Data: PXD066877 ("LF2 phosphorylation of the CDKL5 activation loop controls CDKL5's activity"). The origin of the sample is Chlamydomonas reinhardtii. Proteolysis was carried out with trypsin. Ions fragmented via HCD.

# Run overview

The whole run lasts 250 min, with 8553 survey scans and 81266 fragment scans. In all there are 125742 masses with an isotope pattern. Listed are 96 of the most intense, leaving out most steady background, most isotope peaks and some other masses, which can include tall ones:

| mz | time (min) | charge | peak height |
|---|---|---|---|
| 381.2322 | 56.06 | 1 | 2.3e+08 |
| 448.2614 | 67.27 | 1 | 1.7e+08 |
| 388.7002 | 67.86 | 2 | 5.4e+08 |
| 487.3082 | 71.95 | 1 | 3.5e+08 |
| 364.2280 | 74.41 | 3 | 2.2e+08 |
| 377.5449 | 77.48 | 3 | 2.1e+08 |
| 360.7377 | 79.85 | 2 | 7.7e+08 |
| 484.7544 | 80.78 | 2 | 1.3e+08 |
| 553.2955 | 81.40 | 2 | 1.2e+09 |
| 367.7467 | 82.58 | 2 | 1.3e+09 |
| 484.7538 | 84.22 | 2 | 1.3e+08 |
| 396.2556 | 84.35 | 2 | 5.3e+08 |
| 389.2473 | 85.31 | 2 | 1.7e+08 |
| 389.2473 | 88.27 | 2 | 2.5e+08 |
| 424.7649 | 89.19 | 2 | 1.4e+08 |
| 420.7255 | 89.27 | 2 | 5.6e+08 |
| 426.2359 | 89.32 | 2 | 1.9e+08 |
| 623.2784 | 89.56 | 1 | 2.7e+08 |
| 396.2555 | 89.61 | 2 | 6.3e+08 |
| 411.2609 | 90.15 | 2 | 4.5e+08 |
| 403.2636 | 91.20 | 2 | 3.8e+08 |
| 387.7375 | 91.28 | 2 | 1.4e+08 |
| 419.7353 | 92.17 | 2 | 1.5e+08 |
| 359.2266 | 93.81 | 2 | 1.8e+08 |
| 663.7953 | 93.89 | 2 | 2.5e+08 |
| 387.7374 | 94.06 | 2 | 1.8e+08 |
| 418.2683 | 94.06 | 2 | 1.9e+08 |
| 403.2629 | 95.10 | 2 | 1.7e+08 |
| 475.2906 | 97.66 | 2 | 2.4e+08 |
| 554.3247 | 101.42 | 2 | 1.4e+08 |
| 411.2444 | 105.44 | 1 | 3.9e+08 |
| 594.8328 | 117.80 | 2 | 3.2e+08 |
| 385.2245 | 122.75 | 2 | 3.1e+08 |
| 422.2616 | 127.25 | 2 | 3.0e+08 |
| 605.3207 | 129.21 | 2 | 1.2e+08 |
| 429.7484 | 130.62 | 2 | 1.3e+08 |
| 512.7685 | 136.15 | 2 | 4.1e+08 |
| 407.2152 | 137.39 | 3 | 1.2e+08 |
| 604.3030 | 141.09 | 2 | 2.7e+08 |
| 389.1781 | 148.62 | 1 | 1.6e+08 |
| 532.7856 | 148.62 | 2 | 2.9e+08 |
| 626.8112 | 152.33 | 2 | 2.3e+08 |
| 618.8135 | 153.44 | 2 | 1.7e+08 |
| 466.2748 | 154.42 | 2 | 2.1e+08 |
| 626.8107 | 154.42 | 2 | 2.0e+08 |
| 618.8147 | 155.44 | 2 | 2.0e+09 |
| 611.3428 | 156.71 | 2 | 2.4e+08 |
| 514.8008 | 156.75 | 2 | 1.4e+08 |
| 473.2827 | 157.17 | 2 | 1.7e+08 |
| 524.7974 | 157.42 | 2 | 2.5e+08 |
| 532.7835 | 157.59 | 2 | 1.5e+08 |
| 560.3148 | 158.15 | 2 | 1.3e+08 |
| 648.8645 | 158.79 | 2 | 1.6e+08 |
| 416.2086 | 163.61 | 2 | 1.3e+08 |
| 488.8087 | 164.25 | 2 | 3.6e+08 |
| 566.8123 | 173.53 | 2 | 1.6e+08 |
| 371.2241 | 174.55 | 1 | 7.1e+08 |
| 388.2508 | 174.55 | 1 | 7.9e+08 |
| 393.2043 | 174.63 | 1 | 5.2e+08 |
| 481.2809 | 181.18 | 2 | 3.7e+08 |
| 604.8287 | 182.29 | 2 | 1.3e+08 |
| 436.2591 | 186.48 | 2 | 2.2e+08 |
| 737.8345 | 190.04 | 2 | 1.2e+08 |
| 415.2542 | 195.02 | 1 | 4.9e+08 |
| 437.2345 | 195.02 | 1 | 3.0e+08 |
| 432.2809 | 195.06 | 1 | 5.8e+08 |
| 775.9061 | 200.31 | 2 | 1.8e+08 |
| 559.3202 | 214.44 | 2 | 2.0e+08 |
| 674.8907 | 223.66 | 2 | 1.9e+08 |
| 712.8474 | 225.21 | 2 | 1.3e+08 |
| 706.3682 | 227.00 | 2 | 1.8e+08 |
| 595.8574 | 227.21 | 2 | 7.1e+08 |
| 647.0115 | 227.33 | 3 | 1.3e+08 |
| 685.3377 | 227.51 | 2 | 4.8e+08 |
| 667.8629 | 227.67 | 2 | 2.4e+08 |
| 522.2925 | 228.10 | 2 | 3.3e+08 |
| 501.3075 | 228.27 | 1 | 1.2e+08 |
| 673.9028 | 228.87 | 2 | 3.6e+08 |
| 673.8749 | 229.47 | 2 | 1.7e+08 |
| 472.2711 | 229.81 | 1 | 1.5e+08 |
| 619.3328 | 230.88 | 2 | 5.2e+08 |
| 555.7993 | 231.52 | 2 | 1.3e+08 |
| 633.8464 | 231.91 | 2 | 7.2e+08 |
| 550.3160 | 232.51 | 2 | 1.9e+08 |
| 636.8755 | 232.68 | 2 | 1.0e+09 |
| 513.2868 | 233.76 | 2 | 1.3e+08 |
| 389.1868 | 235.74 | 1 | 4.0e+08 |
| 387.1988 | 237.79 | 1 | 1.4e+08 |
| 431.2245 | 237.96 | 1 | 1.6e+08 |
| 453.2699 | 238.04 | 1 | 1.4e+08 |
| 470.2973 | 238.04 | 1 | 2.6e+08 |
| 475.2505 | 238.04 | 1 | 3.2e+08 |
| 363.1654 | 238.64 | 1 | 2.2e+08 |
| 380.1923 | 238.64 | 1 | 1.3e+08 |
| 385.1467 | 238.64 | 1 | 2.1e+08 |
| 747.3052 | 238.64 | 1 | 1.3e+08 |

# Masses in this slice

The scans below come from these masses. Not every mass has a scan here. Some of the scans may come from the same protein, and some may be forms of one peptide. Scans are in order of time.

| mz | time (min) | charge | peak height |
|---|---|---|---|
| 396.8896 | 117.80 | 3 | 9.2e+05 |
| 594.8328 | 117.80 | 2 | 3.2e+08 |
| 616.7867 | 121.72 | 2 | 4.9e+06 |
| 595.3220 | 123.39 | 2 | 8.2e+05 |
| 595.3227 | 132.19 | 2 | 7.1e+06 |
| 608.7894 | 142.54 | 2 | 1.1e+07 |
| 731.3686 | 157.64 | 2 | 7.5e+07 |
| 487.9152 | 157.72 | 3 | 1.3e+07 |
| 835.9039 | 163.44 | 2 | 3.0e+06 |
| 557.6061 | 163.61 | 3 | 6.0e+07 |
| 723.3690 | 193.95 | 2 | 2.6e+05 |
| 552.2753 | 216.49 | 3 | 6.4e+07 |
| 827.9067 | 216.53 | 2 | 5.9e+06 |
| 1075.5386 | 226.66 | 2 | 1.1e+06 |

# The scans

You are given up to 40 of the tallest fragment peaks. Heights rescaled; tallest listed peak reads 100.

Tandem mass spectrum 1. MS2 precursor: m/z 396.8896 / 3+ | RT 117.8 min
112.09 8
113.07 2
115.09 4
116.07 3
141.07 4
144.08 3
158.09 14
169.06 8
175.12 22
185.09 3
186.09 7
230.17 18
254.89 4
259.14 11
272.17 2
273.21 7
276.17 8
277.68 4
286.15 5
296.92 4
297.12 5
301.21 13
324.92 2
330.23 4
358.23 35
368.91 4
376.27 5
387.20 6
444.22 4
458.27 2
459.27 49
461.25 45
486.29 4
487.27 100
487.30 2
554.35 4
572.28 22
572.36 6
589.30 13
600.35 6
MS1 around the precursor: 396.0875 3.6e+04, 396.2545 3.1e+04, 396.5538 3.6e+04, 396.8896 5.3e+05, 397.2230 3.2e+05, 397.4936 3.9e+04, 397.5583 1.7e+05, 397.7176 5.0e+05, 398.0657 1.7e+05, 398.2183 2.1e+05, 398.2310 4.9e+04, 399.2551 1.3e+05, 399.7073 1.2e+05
Proposed peptides:
1. (tmt)-AGEIQGQTR (prob. 0.99)
Source protein: Elongation factor Tu, chloroplastic (CHLRE_12g498600v5, A0A2K3D3E1)
Fragment annotation:
  487.27 b3
  459.27 a3
  461.25 y4
  358.23 b2
  572.28 y5-NH3
  175.12 y1
  230.17 whole tag
  158.09 y1-NH3
  301.21 b1
  589.30 y5
  259.14 y2-NH3
  112.09 imm R-NH3
  276.17 y2
  186.09 internal QG
  273.21 a1
  387.20 y3-NH3
  600.35 b4
  572.36 a4
  286.15 y5-H2O 2+
  444.22 y4-NH3
  330.23 a2

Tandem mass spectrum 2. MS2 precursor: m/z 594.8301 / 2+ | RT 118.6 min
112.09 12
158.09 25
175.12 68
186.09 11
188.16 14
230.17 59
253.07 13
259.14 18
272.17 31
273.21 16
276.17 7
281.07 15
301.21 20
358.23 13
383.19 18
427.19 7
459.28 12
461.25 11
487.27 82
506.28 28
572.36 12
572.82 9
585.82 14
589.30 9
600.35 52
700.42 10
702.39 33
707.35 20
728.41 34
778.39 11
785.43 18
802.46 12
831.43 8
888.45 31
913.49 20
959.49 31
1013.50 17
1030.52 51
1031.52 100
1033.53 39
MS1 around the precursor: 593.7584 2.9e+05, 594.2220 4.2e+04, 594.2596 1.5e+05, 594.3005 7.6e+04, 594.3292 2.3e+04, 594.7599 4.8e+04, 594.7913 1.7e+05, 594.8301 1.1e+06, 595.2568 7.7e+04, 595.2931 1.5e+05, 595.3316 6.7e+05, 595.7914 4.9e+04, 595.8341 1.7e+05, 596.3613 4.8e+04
Same neutral mass as scan 1, in a different charge state. Shared peaks include scan 1's b1, b2, b3, b4, y1, y2, y4 and y5.
Proposed peptides:
1. (tmt)-AGEIQGQTR (prob. 0.99)
Source protein: Elongation factor Tu, chloroplastic (CHLRE_12g498600v5, A0A2K3D3E1)
Fragment annotation:
  487.27 b3
  175.12 y1
  230.17 whole tag
  600.35 b4
  728.41 b5
  702.39 y6
  888.45 y8
  158.09 y1-NH3
  301.21 b1
  913.49 b7
  785.43 b6
  259.14 y2-NH3
  273.21 a1
  585.82 parent-H2O 2+
  358.23 b2
  572.36 a4
  112.09 imm R-NH3
  459.28 a3
  461.25 y4
  186.09 internal QG
  700.42 a5
  589.30 y5
  831.43 y7
  276.17 y2

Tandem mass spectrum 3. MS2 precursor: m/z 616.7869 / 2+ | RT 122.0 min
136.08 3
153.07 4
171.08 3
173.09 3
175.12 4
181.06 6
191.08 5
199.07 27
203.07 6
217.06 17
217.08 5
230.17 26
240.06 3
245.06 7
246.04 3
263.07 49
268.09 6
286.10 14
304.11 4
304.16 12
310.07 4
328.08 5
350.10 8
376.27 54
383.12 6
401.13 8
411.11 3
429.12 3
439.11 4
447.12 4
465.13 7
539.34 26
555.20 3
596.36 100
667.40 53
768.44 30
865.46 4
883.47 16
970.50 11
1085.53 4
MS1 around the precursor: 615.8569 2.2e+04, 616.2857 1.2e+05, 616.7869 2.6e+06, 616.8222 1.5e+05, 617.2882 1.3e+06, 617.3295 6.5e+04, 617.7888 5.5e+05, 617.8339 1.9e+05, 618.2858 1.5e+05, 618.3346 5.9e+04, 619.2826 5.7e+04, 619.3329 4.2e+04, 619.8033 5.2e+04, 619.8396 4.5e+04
Proposed peptides:
1. M(ox)DSDTAGYK(tmt) (prob. 0.99)
Source protein: Elongation factor Tu, chloroplastic (CHLRE_12g498600v5, A0A2K3D3E1)
Fragment annotation:
  596.36 y3
  376.27 y1
  667.40 y4
  263.07 b2
  768.44 y5
  199.07 b2-CH4SO
  230.17 whole tag
  539.34 y2
  883.47 y6
  286.10 b3-CH4SO
  970.50 y7
  401.13 b4-CH4SO
  350.10 b3
  465.13 b4
  245.06 b2-H2O
  203.07 internal DS
  217.08 internal DT
  304.11 internal SDT
  865.46 y6-H2O
  447.12 b4-H2O
  1085.53 y8
  173.09 internal TA
  136.08 imm Y

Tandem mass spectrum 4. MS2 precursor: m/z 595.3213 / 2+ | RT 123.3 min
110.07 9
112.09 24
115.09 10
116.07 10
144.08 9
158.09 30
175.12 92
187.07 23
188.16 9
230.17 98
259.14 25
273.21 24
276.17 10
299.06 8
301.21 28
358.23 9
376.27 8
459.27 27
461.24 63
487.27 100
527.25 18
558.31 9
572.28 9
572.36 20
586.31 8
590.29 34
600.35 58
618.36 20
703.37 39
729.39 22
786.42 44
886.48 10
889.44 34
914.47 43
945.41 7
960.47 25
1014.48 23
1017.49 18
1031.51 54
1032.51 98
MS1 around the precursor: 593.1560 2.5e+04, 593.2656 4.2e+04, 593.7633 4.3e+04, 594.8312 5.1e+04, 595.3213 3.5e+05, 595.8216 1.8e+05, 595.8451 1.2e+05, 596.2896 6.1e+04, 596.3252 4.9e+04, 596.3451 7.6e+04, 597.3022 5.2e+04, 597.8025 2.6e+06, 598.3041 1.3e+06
Relative to scan 1, the neutral mass is about 0.98 Da heavier. The peaks in common include scan 1's b1, b2, b3, b4, y1, y2 and y4. Shifted by that mass: that scan's y5 to 590.29.
Proposed peptides:
1. (tmt)-AGEIQ(deam)GQTR (prob. 0.99)
Source protein: Elongation factor Tu, chloroplastic (CHLRE_12g498600v5, A0A2K3D3E1)
Fragment annotation:
  487.27 b3
  230.17 whole tag
  175.12 y1
  461.24 y4
  600.35 b4
  786.42 b6
  914.47 b7
  703.37 y6
  590.29 y5
  889.44 y8
  158.09 y1-NH3
  301.21 b1
  459.27 a3
  259.14 y2-NH3
  112.09 imm R-NH3
  273.21 a1
  187.07 internal GE
  729.39 b5
  572.36 a4
  886.48 a7
  276.17 y2
  358.23 b2
  572.28 y5-H2O
  586.31 parent-H2O 2+

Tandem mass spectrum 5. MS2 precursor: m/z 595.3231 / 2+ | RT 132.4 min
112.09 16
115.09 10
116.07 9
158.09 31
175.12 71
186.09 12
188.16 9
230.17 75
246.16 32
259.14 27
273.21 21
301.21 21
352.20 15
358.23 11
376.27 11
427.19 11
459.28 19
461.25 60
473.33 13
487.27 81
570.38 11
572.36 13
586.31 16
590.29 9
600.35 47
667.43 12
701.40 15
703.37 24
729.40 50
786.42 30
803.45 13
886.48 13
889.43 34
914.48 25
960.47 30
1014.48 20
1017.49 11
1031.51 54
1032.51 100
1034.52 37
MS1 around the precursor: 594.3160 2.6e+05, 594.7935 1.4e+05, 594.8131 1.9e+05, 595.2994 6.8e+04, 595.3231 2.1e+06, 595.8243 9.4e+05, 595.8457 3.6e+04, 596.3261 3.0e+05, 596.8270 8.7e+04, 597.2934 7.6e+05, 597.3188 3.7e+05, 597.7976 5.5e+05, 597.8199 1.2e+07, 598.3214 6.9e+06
Same precursor as scan 4, but 9 min later. Shared peaks include scan 4's b5, b6, b7, y1, y4, y5, y6 and y8.
Proposed peptides:
1. (tmt)-AGEIQ(deam)GQTR (prob. 0.99)
Source protein: Elongation factor Tu, chloroplastic (CHLRE_12g498600v5, A0A2K3D3E1)
Fragment annotation:
  487.27 b3
  230.17 whole tag
  175.12 y1
  461.25 y4
  729.40 b5
  600.35 b4
  889.43 y8
  158.09 y1-NH3
  786.42 b6
  259.14 y2-NH3
  914.48 b7
  703.37 y6
  301.21 b1
  273.21 a1
  459.28 a3
  112.09 imm R-NH3
  586.31 parent-H2O 2+
  701.40 a5
  886.48 a7
  572.36 a4
  186.09 internal GQ
  358.23 b2
  590.29 y5

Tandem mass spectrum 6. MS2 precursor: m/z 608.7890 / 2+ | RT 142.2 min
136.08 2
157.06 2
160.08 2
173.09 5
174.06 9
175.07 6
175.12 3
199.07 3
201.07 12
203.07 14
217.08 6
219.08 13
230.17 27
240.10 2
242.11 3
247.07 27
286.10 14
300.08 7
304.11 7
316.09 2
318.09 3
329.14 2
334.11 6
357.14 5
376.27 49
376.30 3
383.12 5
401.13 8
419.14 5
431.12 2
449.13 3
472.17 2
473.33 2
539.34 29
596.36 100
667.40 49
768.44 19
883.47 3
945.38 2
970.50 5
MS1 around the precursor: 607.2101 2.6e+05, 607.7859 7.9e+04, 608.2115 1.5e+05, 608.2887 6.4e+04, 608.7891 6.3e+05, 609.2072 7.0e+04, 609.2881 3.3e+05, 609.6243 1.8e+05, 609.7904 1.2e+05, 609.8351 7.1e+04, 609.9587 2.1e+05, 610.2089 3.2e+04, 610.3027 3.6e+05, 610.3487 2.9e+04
Against scan 3, this peptide measures about 16.00 Da lighter. The peaks in common include that scan's y1, y2, y3, y4, y5, y6 and y7. Moved by the same mass: that scan's b2 to 247.07, b3 to 334.11, b4 to 449.13.
Proposed peptides:
1. MDSDTAGYK(tmt) (prob. 0.99)
Source protein: Elongation factor Tu, chloroplastic (CHLRE_12g498600v5, A0A2K3D3E1)
Fragment annotation:
  596.36 y3
  667.40 y4
  376.27 y1
  539.34 y2
  230.17 whole tag
  247.07 b2
  768.44 y5
  203.07 internal DS
  286.10 internal SDT-H2O
  219.08 a2
  304.11 internal SDT
  300.08 internal DSD-H2O
  217.08 internal DT
  175.07 internal DS-CO
  334.11 b3
  970.50 y7
  419.14 internal DSDT
  173.09 internal TA
  883.47 y6
  199.07 internal DT-H2O
  318.09 internal DSD
  449.13 b4
  316.09 b3-H2O
  431.12 b4-H2O
  136.08 imm Y

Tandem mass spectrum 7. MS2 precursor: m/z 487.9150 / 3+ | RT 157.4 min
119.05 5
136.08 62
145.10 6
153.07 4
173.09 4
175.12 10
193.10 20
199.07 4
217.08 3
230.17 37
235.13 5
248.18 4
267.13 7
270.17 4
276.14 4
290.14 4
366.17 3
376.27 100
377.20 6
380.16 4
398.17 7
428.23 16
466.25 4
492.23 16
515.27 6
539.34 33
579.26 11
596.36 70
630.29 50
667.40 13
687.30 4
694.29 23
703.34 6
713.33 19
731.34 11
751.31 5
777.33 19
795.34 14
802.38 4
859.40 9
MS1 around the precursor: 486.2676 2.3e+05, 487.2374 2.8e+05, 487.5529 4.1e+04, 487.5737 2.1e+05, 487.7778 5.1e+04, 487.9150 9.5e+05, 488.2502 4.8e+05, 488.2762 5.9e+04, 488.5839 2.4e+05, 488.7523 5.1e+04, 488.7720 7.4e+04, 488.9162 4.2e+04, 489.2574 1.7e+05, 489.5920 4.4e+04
Relative to scan 3, the neutral mass is about 229.16 Da heavier. The peaks in common include that scan's y1, y2, y3 and y4. Moved by the same mass: that scan's b2 to 492.23, b3 to 579.26, b4 to 694.29.
Proposed peptides:
1. (tmt)-M(ox)DSDTAGYK(tmt) (prob. 0.99)
Source protein: Elongation factor Tu, chloroplastic (CHLRE_12g498600v5, A0A2K3D3E1)
Fragment annotation:
  376.27 y1
  596.36 y3
  136.08 imm Y
  630.29 b4-CH4SO
  230.17 whole tag
  539.34 y2
  694.29 b4
  777.33 b5-H2O
  492.23 b2
  428.23 b2-CH4SO
  795.34 b5
  667.40 y4
  579.26 b3
  731.34 b5-CH4SO
  859.40 b7-CH4SO
  145.10 internal TA-CO
  377.20 b1
  515.27 b3-CH4SO
  173.09 internal TA
  199.07 internal DT-H2O
  270.17 y2 2+
  802.38 b6-CH4SO
  217.08 internal DT

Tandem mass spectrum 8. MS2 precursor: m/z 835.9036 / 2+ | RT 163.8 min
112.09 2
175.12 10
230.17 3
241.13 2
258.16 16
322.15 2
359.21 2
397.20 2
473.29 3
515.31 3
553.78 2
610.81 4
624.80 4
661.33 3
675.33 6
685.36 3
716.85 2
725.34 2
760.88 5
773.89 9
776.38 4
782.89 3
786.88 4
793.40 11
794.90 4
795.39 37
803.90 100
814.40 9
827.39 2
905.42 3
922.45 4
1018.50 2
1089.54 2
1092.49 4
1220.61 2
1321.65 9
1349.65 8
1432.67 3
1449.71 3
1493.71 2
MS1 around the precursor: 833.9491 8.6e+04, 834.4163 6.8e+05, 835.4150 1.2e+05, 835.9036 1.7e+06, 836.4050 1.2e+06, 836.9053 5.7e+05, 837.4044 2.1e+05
Proposed peptides:
1. (tmt)-ERYDEIANEM(ox)R (prob. 0.99)
Source protein: Elongation factor Tu, chloroplastic (CHLRE_12g498600v5, A0A2K3D3E1)
Fragment annotation:
  803.90 parent-CH4SO 2+
  258.16 y2-CH4SO
  793.40 b4
  175.12 y1
  814.40 y7-CH4SO
  1321.65 a9
  1349.65 b9
  675.33 b9 2+
  1092.49 y9-CH4SO
  776.38 b4-NH3
  610.81 b8 2+
  922.45 b5
  685.36 y6-CH4SO
  905.42 b5-NH3
  230.17 whole tag
  515.31 b2
  1220.61 b8
  1018.50 b6-NH3
  359.21 b1
  112.09 imm R-NH3
  553.78 b7 2+
  322.15 y2
  1089.54 b7-NH3
  827.39 parent-NH3 2+

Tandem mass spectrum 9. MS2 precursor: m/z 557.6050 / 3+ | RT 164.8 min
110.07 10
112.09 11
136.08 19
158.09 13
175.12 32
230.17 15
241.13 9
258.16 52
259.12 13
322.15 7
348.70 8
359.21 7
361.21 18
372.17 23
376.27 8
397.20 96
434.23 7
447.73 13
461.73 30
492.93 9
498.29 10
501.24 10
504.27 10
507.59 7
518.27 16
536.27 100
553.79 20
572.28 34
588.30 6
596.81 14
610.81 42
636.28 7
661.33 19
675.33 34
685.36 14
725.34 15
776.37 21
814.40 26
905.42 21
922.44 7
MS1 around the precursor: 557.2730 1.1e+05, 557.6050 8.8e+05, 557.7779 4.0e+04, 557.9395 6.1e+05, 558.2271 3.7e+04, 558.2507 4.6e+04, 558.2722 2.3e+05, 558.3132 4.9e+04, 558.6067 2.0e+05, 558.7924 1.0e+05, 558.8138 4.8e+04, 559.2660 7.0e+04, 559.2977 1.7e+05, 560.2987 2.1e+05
Same neutral mass as scan 8, in a different charge state. Recurring here: scan 8's b1, b5, b7 2+, b8 2+, b9 2+, y1 and y2.
Proposed peptides:
1. (tmt)-ERYDEIANEM(ox)R (prob. 0.99)
Source protein: Elongation factor Tu, chloroplastic (CHLRE_12g498600v5, A0A2K3D3E1)
Fragment annotation:
  536.27 parent-CH4SO 3+
  397.20 b4 2+
  258.16 y2-CH4SO
  610.81 b8 2+
  572.28 y5-CH4SO
  675.33 b9 2+
  175.12 y1
  461.73 b5 2+
  814.40 y7-CH4SO
  905.42 b5-NH3
  776.37 b4-NH3
  553.79 b7 2+
  136.08 imm Y
  518.27 b6 2+
  230.17 whole tag
  685.36 y6-CH4SO
  158.09 y1-NH3
  112.09 imm R-NH3
  498.29 b2-NH3
  501.24 y4-CH4SO
  922.44 b5
  636.28 y5
  359.21 b1
  322.15 y2

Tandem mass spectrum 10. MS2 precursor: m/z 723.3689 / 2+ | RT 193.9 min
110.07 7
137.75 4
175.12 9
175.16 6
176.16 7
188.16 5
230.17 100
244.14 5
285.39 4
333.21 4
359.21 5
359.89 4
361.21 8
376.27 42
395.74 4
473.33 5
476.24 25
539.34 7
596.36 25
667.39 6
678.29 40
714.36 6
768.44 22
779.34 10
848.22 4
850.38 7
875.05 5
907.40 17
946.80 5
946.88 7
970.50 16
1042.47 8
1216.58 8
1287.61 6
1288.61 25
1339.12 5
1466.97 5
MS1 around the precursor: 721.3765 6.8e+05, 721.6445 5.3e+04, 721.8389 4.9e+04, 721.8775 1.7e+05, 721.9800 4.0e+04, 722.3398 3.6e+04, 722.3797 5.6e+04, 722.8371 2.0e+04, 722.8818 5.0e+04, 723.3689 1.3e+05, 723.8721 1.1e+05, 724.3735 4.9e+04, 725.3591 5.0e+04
Compared with scan 6, the neutral mass is about 229.16 Da heavier. Recurring here: that scan's y1, y2, y3, y4, y5 and y7. Shifted by that mass: scan 6's b2 to 476.24, b4 to 678.29.
Proposed peptides:
1. (tmt)-MDSDTAGYK(tmt) (prob. 0.99)
Source protein: Elongation factor Tu, chloroplastic (CHLRE_12g498600v5, A0A2K3D3E1)
Fragment annotation:
  230.17 whole tag
  376.27 y1
  678.29 b4
  596.36 y3
  476.24 b2
  768.44 y5
  907.40 b7
  970.50 y7
  779.34 b5
  361.21 b1
  539.34 y2
  850.38 b6
  667.39 y4
  714.36 parent-H2O 2+
  333.21 a1

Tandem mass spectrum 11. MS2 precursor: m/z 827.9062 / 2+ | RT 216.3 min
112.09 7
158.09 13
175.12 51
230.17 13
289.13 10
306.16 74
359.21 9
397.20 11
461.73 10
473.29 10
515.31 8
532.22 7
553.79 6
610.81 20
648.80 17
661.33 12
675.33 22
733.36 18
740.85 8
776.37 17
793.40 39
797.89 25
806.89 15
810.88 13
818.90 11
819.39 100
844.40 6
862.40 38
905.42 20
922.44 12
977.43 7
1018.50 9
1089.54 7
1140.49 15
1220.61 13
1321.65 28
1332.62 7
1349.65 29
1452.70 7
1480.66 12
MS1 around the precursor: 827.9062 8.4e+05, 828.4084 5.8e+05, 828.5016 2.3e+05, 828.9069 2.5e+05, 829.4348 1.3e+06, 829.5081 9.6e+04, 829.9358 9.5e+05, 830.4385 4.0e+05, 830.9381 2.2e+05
Relative to scan 8, the neutral mass is about 15.99 Da lighter. Shared peaks include scan 8's b4, b5, b7 2+, b8, b8 2+, b9, b9 2+ and y1. Shifted by that mass: that scan's y2 to 306.16.
Proposed peptides:
1. (tmt)-ERYDEIANEMR (prob. 0.99)
Source protein: Elongation factor Tu, chloroplastic (CHLRE_12g498600v5, A0A2K3D3E1)
Fragment annotation:
  819.39 parent-NH3 2+
  306.16 y2
  175.12 y1
  793.40 b4
  862.40 y7
  1349.65 b9
  1321.65 a9
  675.33 b9 2+
  905.42 b5-NH3
  610.81 b8 2+
  733.36 y6
  648.80 y10 2+
  776.37 b4-NH3
  1140.49 y9
  158.09 y1-NH3
  230.17 whole tag
  1220.61 b8
  922.44 b5
  818.90 parent-H2O 2+
  289.13 y2-NH3
  461.73 b5 2+
  359.21 b1
  1018.50 b6-NH3
  515.31 b2
  740.85 b10 2+
  112.09 imm R-NH3
  977.43 y8
  1089.54 b7-NH3
  532.22 y4-NH3
  1332.62 b9-NH3
  844.40 y7-H2O
  553.79 b7 2+

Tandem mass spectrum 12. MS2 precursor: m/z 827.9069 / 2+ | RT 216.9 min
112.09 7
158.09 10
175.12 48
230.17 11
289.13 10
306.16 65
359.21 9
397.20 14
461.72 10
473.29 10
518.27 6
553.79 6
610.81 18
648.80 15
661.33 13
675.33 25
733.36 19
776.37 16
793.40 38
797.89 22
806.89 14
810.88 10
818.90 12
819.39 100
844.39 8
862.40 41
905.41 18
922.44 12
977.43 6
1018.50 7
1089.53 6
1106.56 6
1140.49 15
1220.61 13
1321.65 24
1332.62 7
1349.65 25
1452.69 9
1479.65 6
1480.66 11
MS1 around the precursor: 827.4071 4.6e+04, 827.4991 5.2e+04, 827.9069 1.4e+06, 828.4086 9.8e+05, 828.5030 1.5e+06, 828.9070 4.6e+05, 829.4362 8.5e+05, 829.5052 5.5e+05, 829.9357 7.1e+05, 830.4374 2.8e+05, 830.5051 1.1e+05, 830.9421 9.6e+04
Same precursor as scan 11. Shared peaks include that scan's b9 2+, y1, y2, y6, y7, y8, y9 and y10 2+.
Proposed peptides:
1. (tmt)-ERYDEIANEMR (prob. 0.99)
Source protein: Elongation factor Tu, chloroplastic (CHLRE_12g498600v5, A0A2K3D3E1)
Fragment annotation:
  819.39 parent-NH3 2+
  306.16 y2
  175.12 y1
  862.40 y7
  793.40 b4
  1349.65 b9
  675.33 b9 2+
  1321.65 a9
  733.36 y6
  610.81 b8 2+
  905.41 b5-NH3
  776.37 b4-NH3
  1140.49 y9
  648.80 y10 2+
  1220.61 b8
  922.44 b5
  818.90 parent-H2O 2+
  230.17 whole tag
  289.13 y2-NH3
  461.72 b5 2+
  158.09 y1-NH3
  359.21 b1
  844.39 y7-H2O
  1018.50 b6-NH3
  112.09 imm R-NH3
  1332.62 b9-NH3
  1089.53 b7-NH3
  977.43 y8
  1106.56 b7
  553.79 b7 2+
  518.27 b6 2+

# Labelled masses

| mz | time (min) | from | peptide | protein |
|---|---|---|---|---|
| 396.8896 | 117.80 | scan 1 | (tmt)-AGEIQGQTR | Elongation factor Tu, chloroplastic (A0A2K3D3E1) |
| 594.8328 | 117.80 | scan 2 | (tmt)-AGEIQGQTR | Elongation factor Tu, chloroplastic (A0A2K3D3E1) |
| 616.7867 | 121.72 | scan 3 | M(ox)DSDTAGYK(tmt) | Elongation factor Tu, chloroplastic (A0A2K3D3E1) |
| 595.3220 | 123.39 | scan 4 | (tmt)-AGEIQ(deam)GQTR | Elongation factor Tu, chloroplastic (A0A2K3D3E1) |
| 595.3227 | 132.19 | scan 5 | (tmt)-AGEIQ(deam)GQTR | Elongation factor Tu, chloroplastic (A0A2K3D3E1) |
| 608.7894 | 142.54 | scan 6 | MDSDTAGYK(tmt) | Elongation factor Tu, chloroplastic (A0A2K3D3E1) |
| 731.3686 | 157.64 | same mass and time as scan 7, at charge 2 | (tmt)-M(ox)DSDTAGYK(tmt) | Elongation factor Tu, chloroplastic (A0A2K3D3E1) |
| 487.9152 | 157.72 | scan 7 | (tmt)-M(ox)DSDTAGYK(tmt) | Elongation factor Tu, chloroplastic (A0A2K3D3E1) |
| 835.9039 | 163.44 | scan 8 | (tmt)-ERYDEIANEM(ox)R | Elongation factor Tu, chloroplastic (A0A2K3D3E1) |
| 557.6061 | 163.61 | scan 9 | (tmt)-ERYDEIANEM(ox)R | Elongation factor Tu, chloroplastic (A0A2K3D3E1) |
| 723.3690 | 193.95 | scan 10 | (tmt)-MDSDTAGYK(tmt) | Elongation factor Tu, chloroplastic (A0A2K3D3E1) |
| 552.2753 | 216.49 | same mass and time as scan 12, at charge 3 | (tmt)-ERYDEIANEMR | Elongation factor Tu, chloroplastic (A0A2K3D3E1) |
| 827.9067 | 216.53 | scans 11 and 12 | (tmt)-ERYDEIANEMR | Elongation factor Tu, chloroplastic (A0A2K3D3E1) |
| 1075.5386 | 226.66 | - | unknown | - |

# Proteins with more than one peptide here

- Scans 1, 2, 3, 4, 5, 6, 7, 8, 9, 10, 11 and 12: 3 peptides of Elongation factor Tu, chloroplastic (CHLRE_12g498600v5, A0A2K3D3E1). These scans cover residues 172-180, 201-209 and 211-221 of its 502 residues.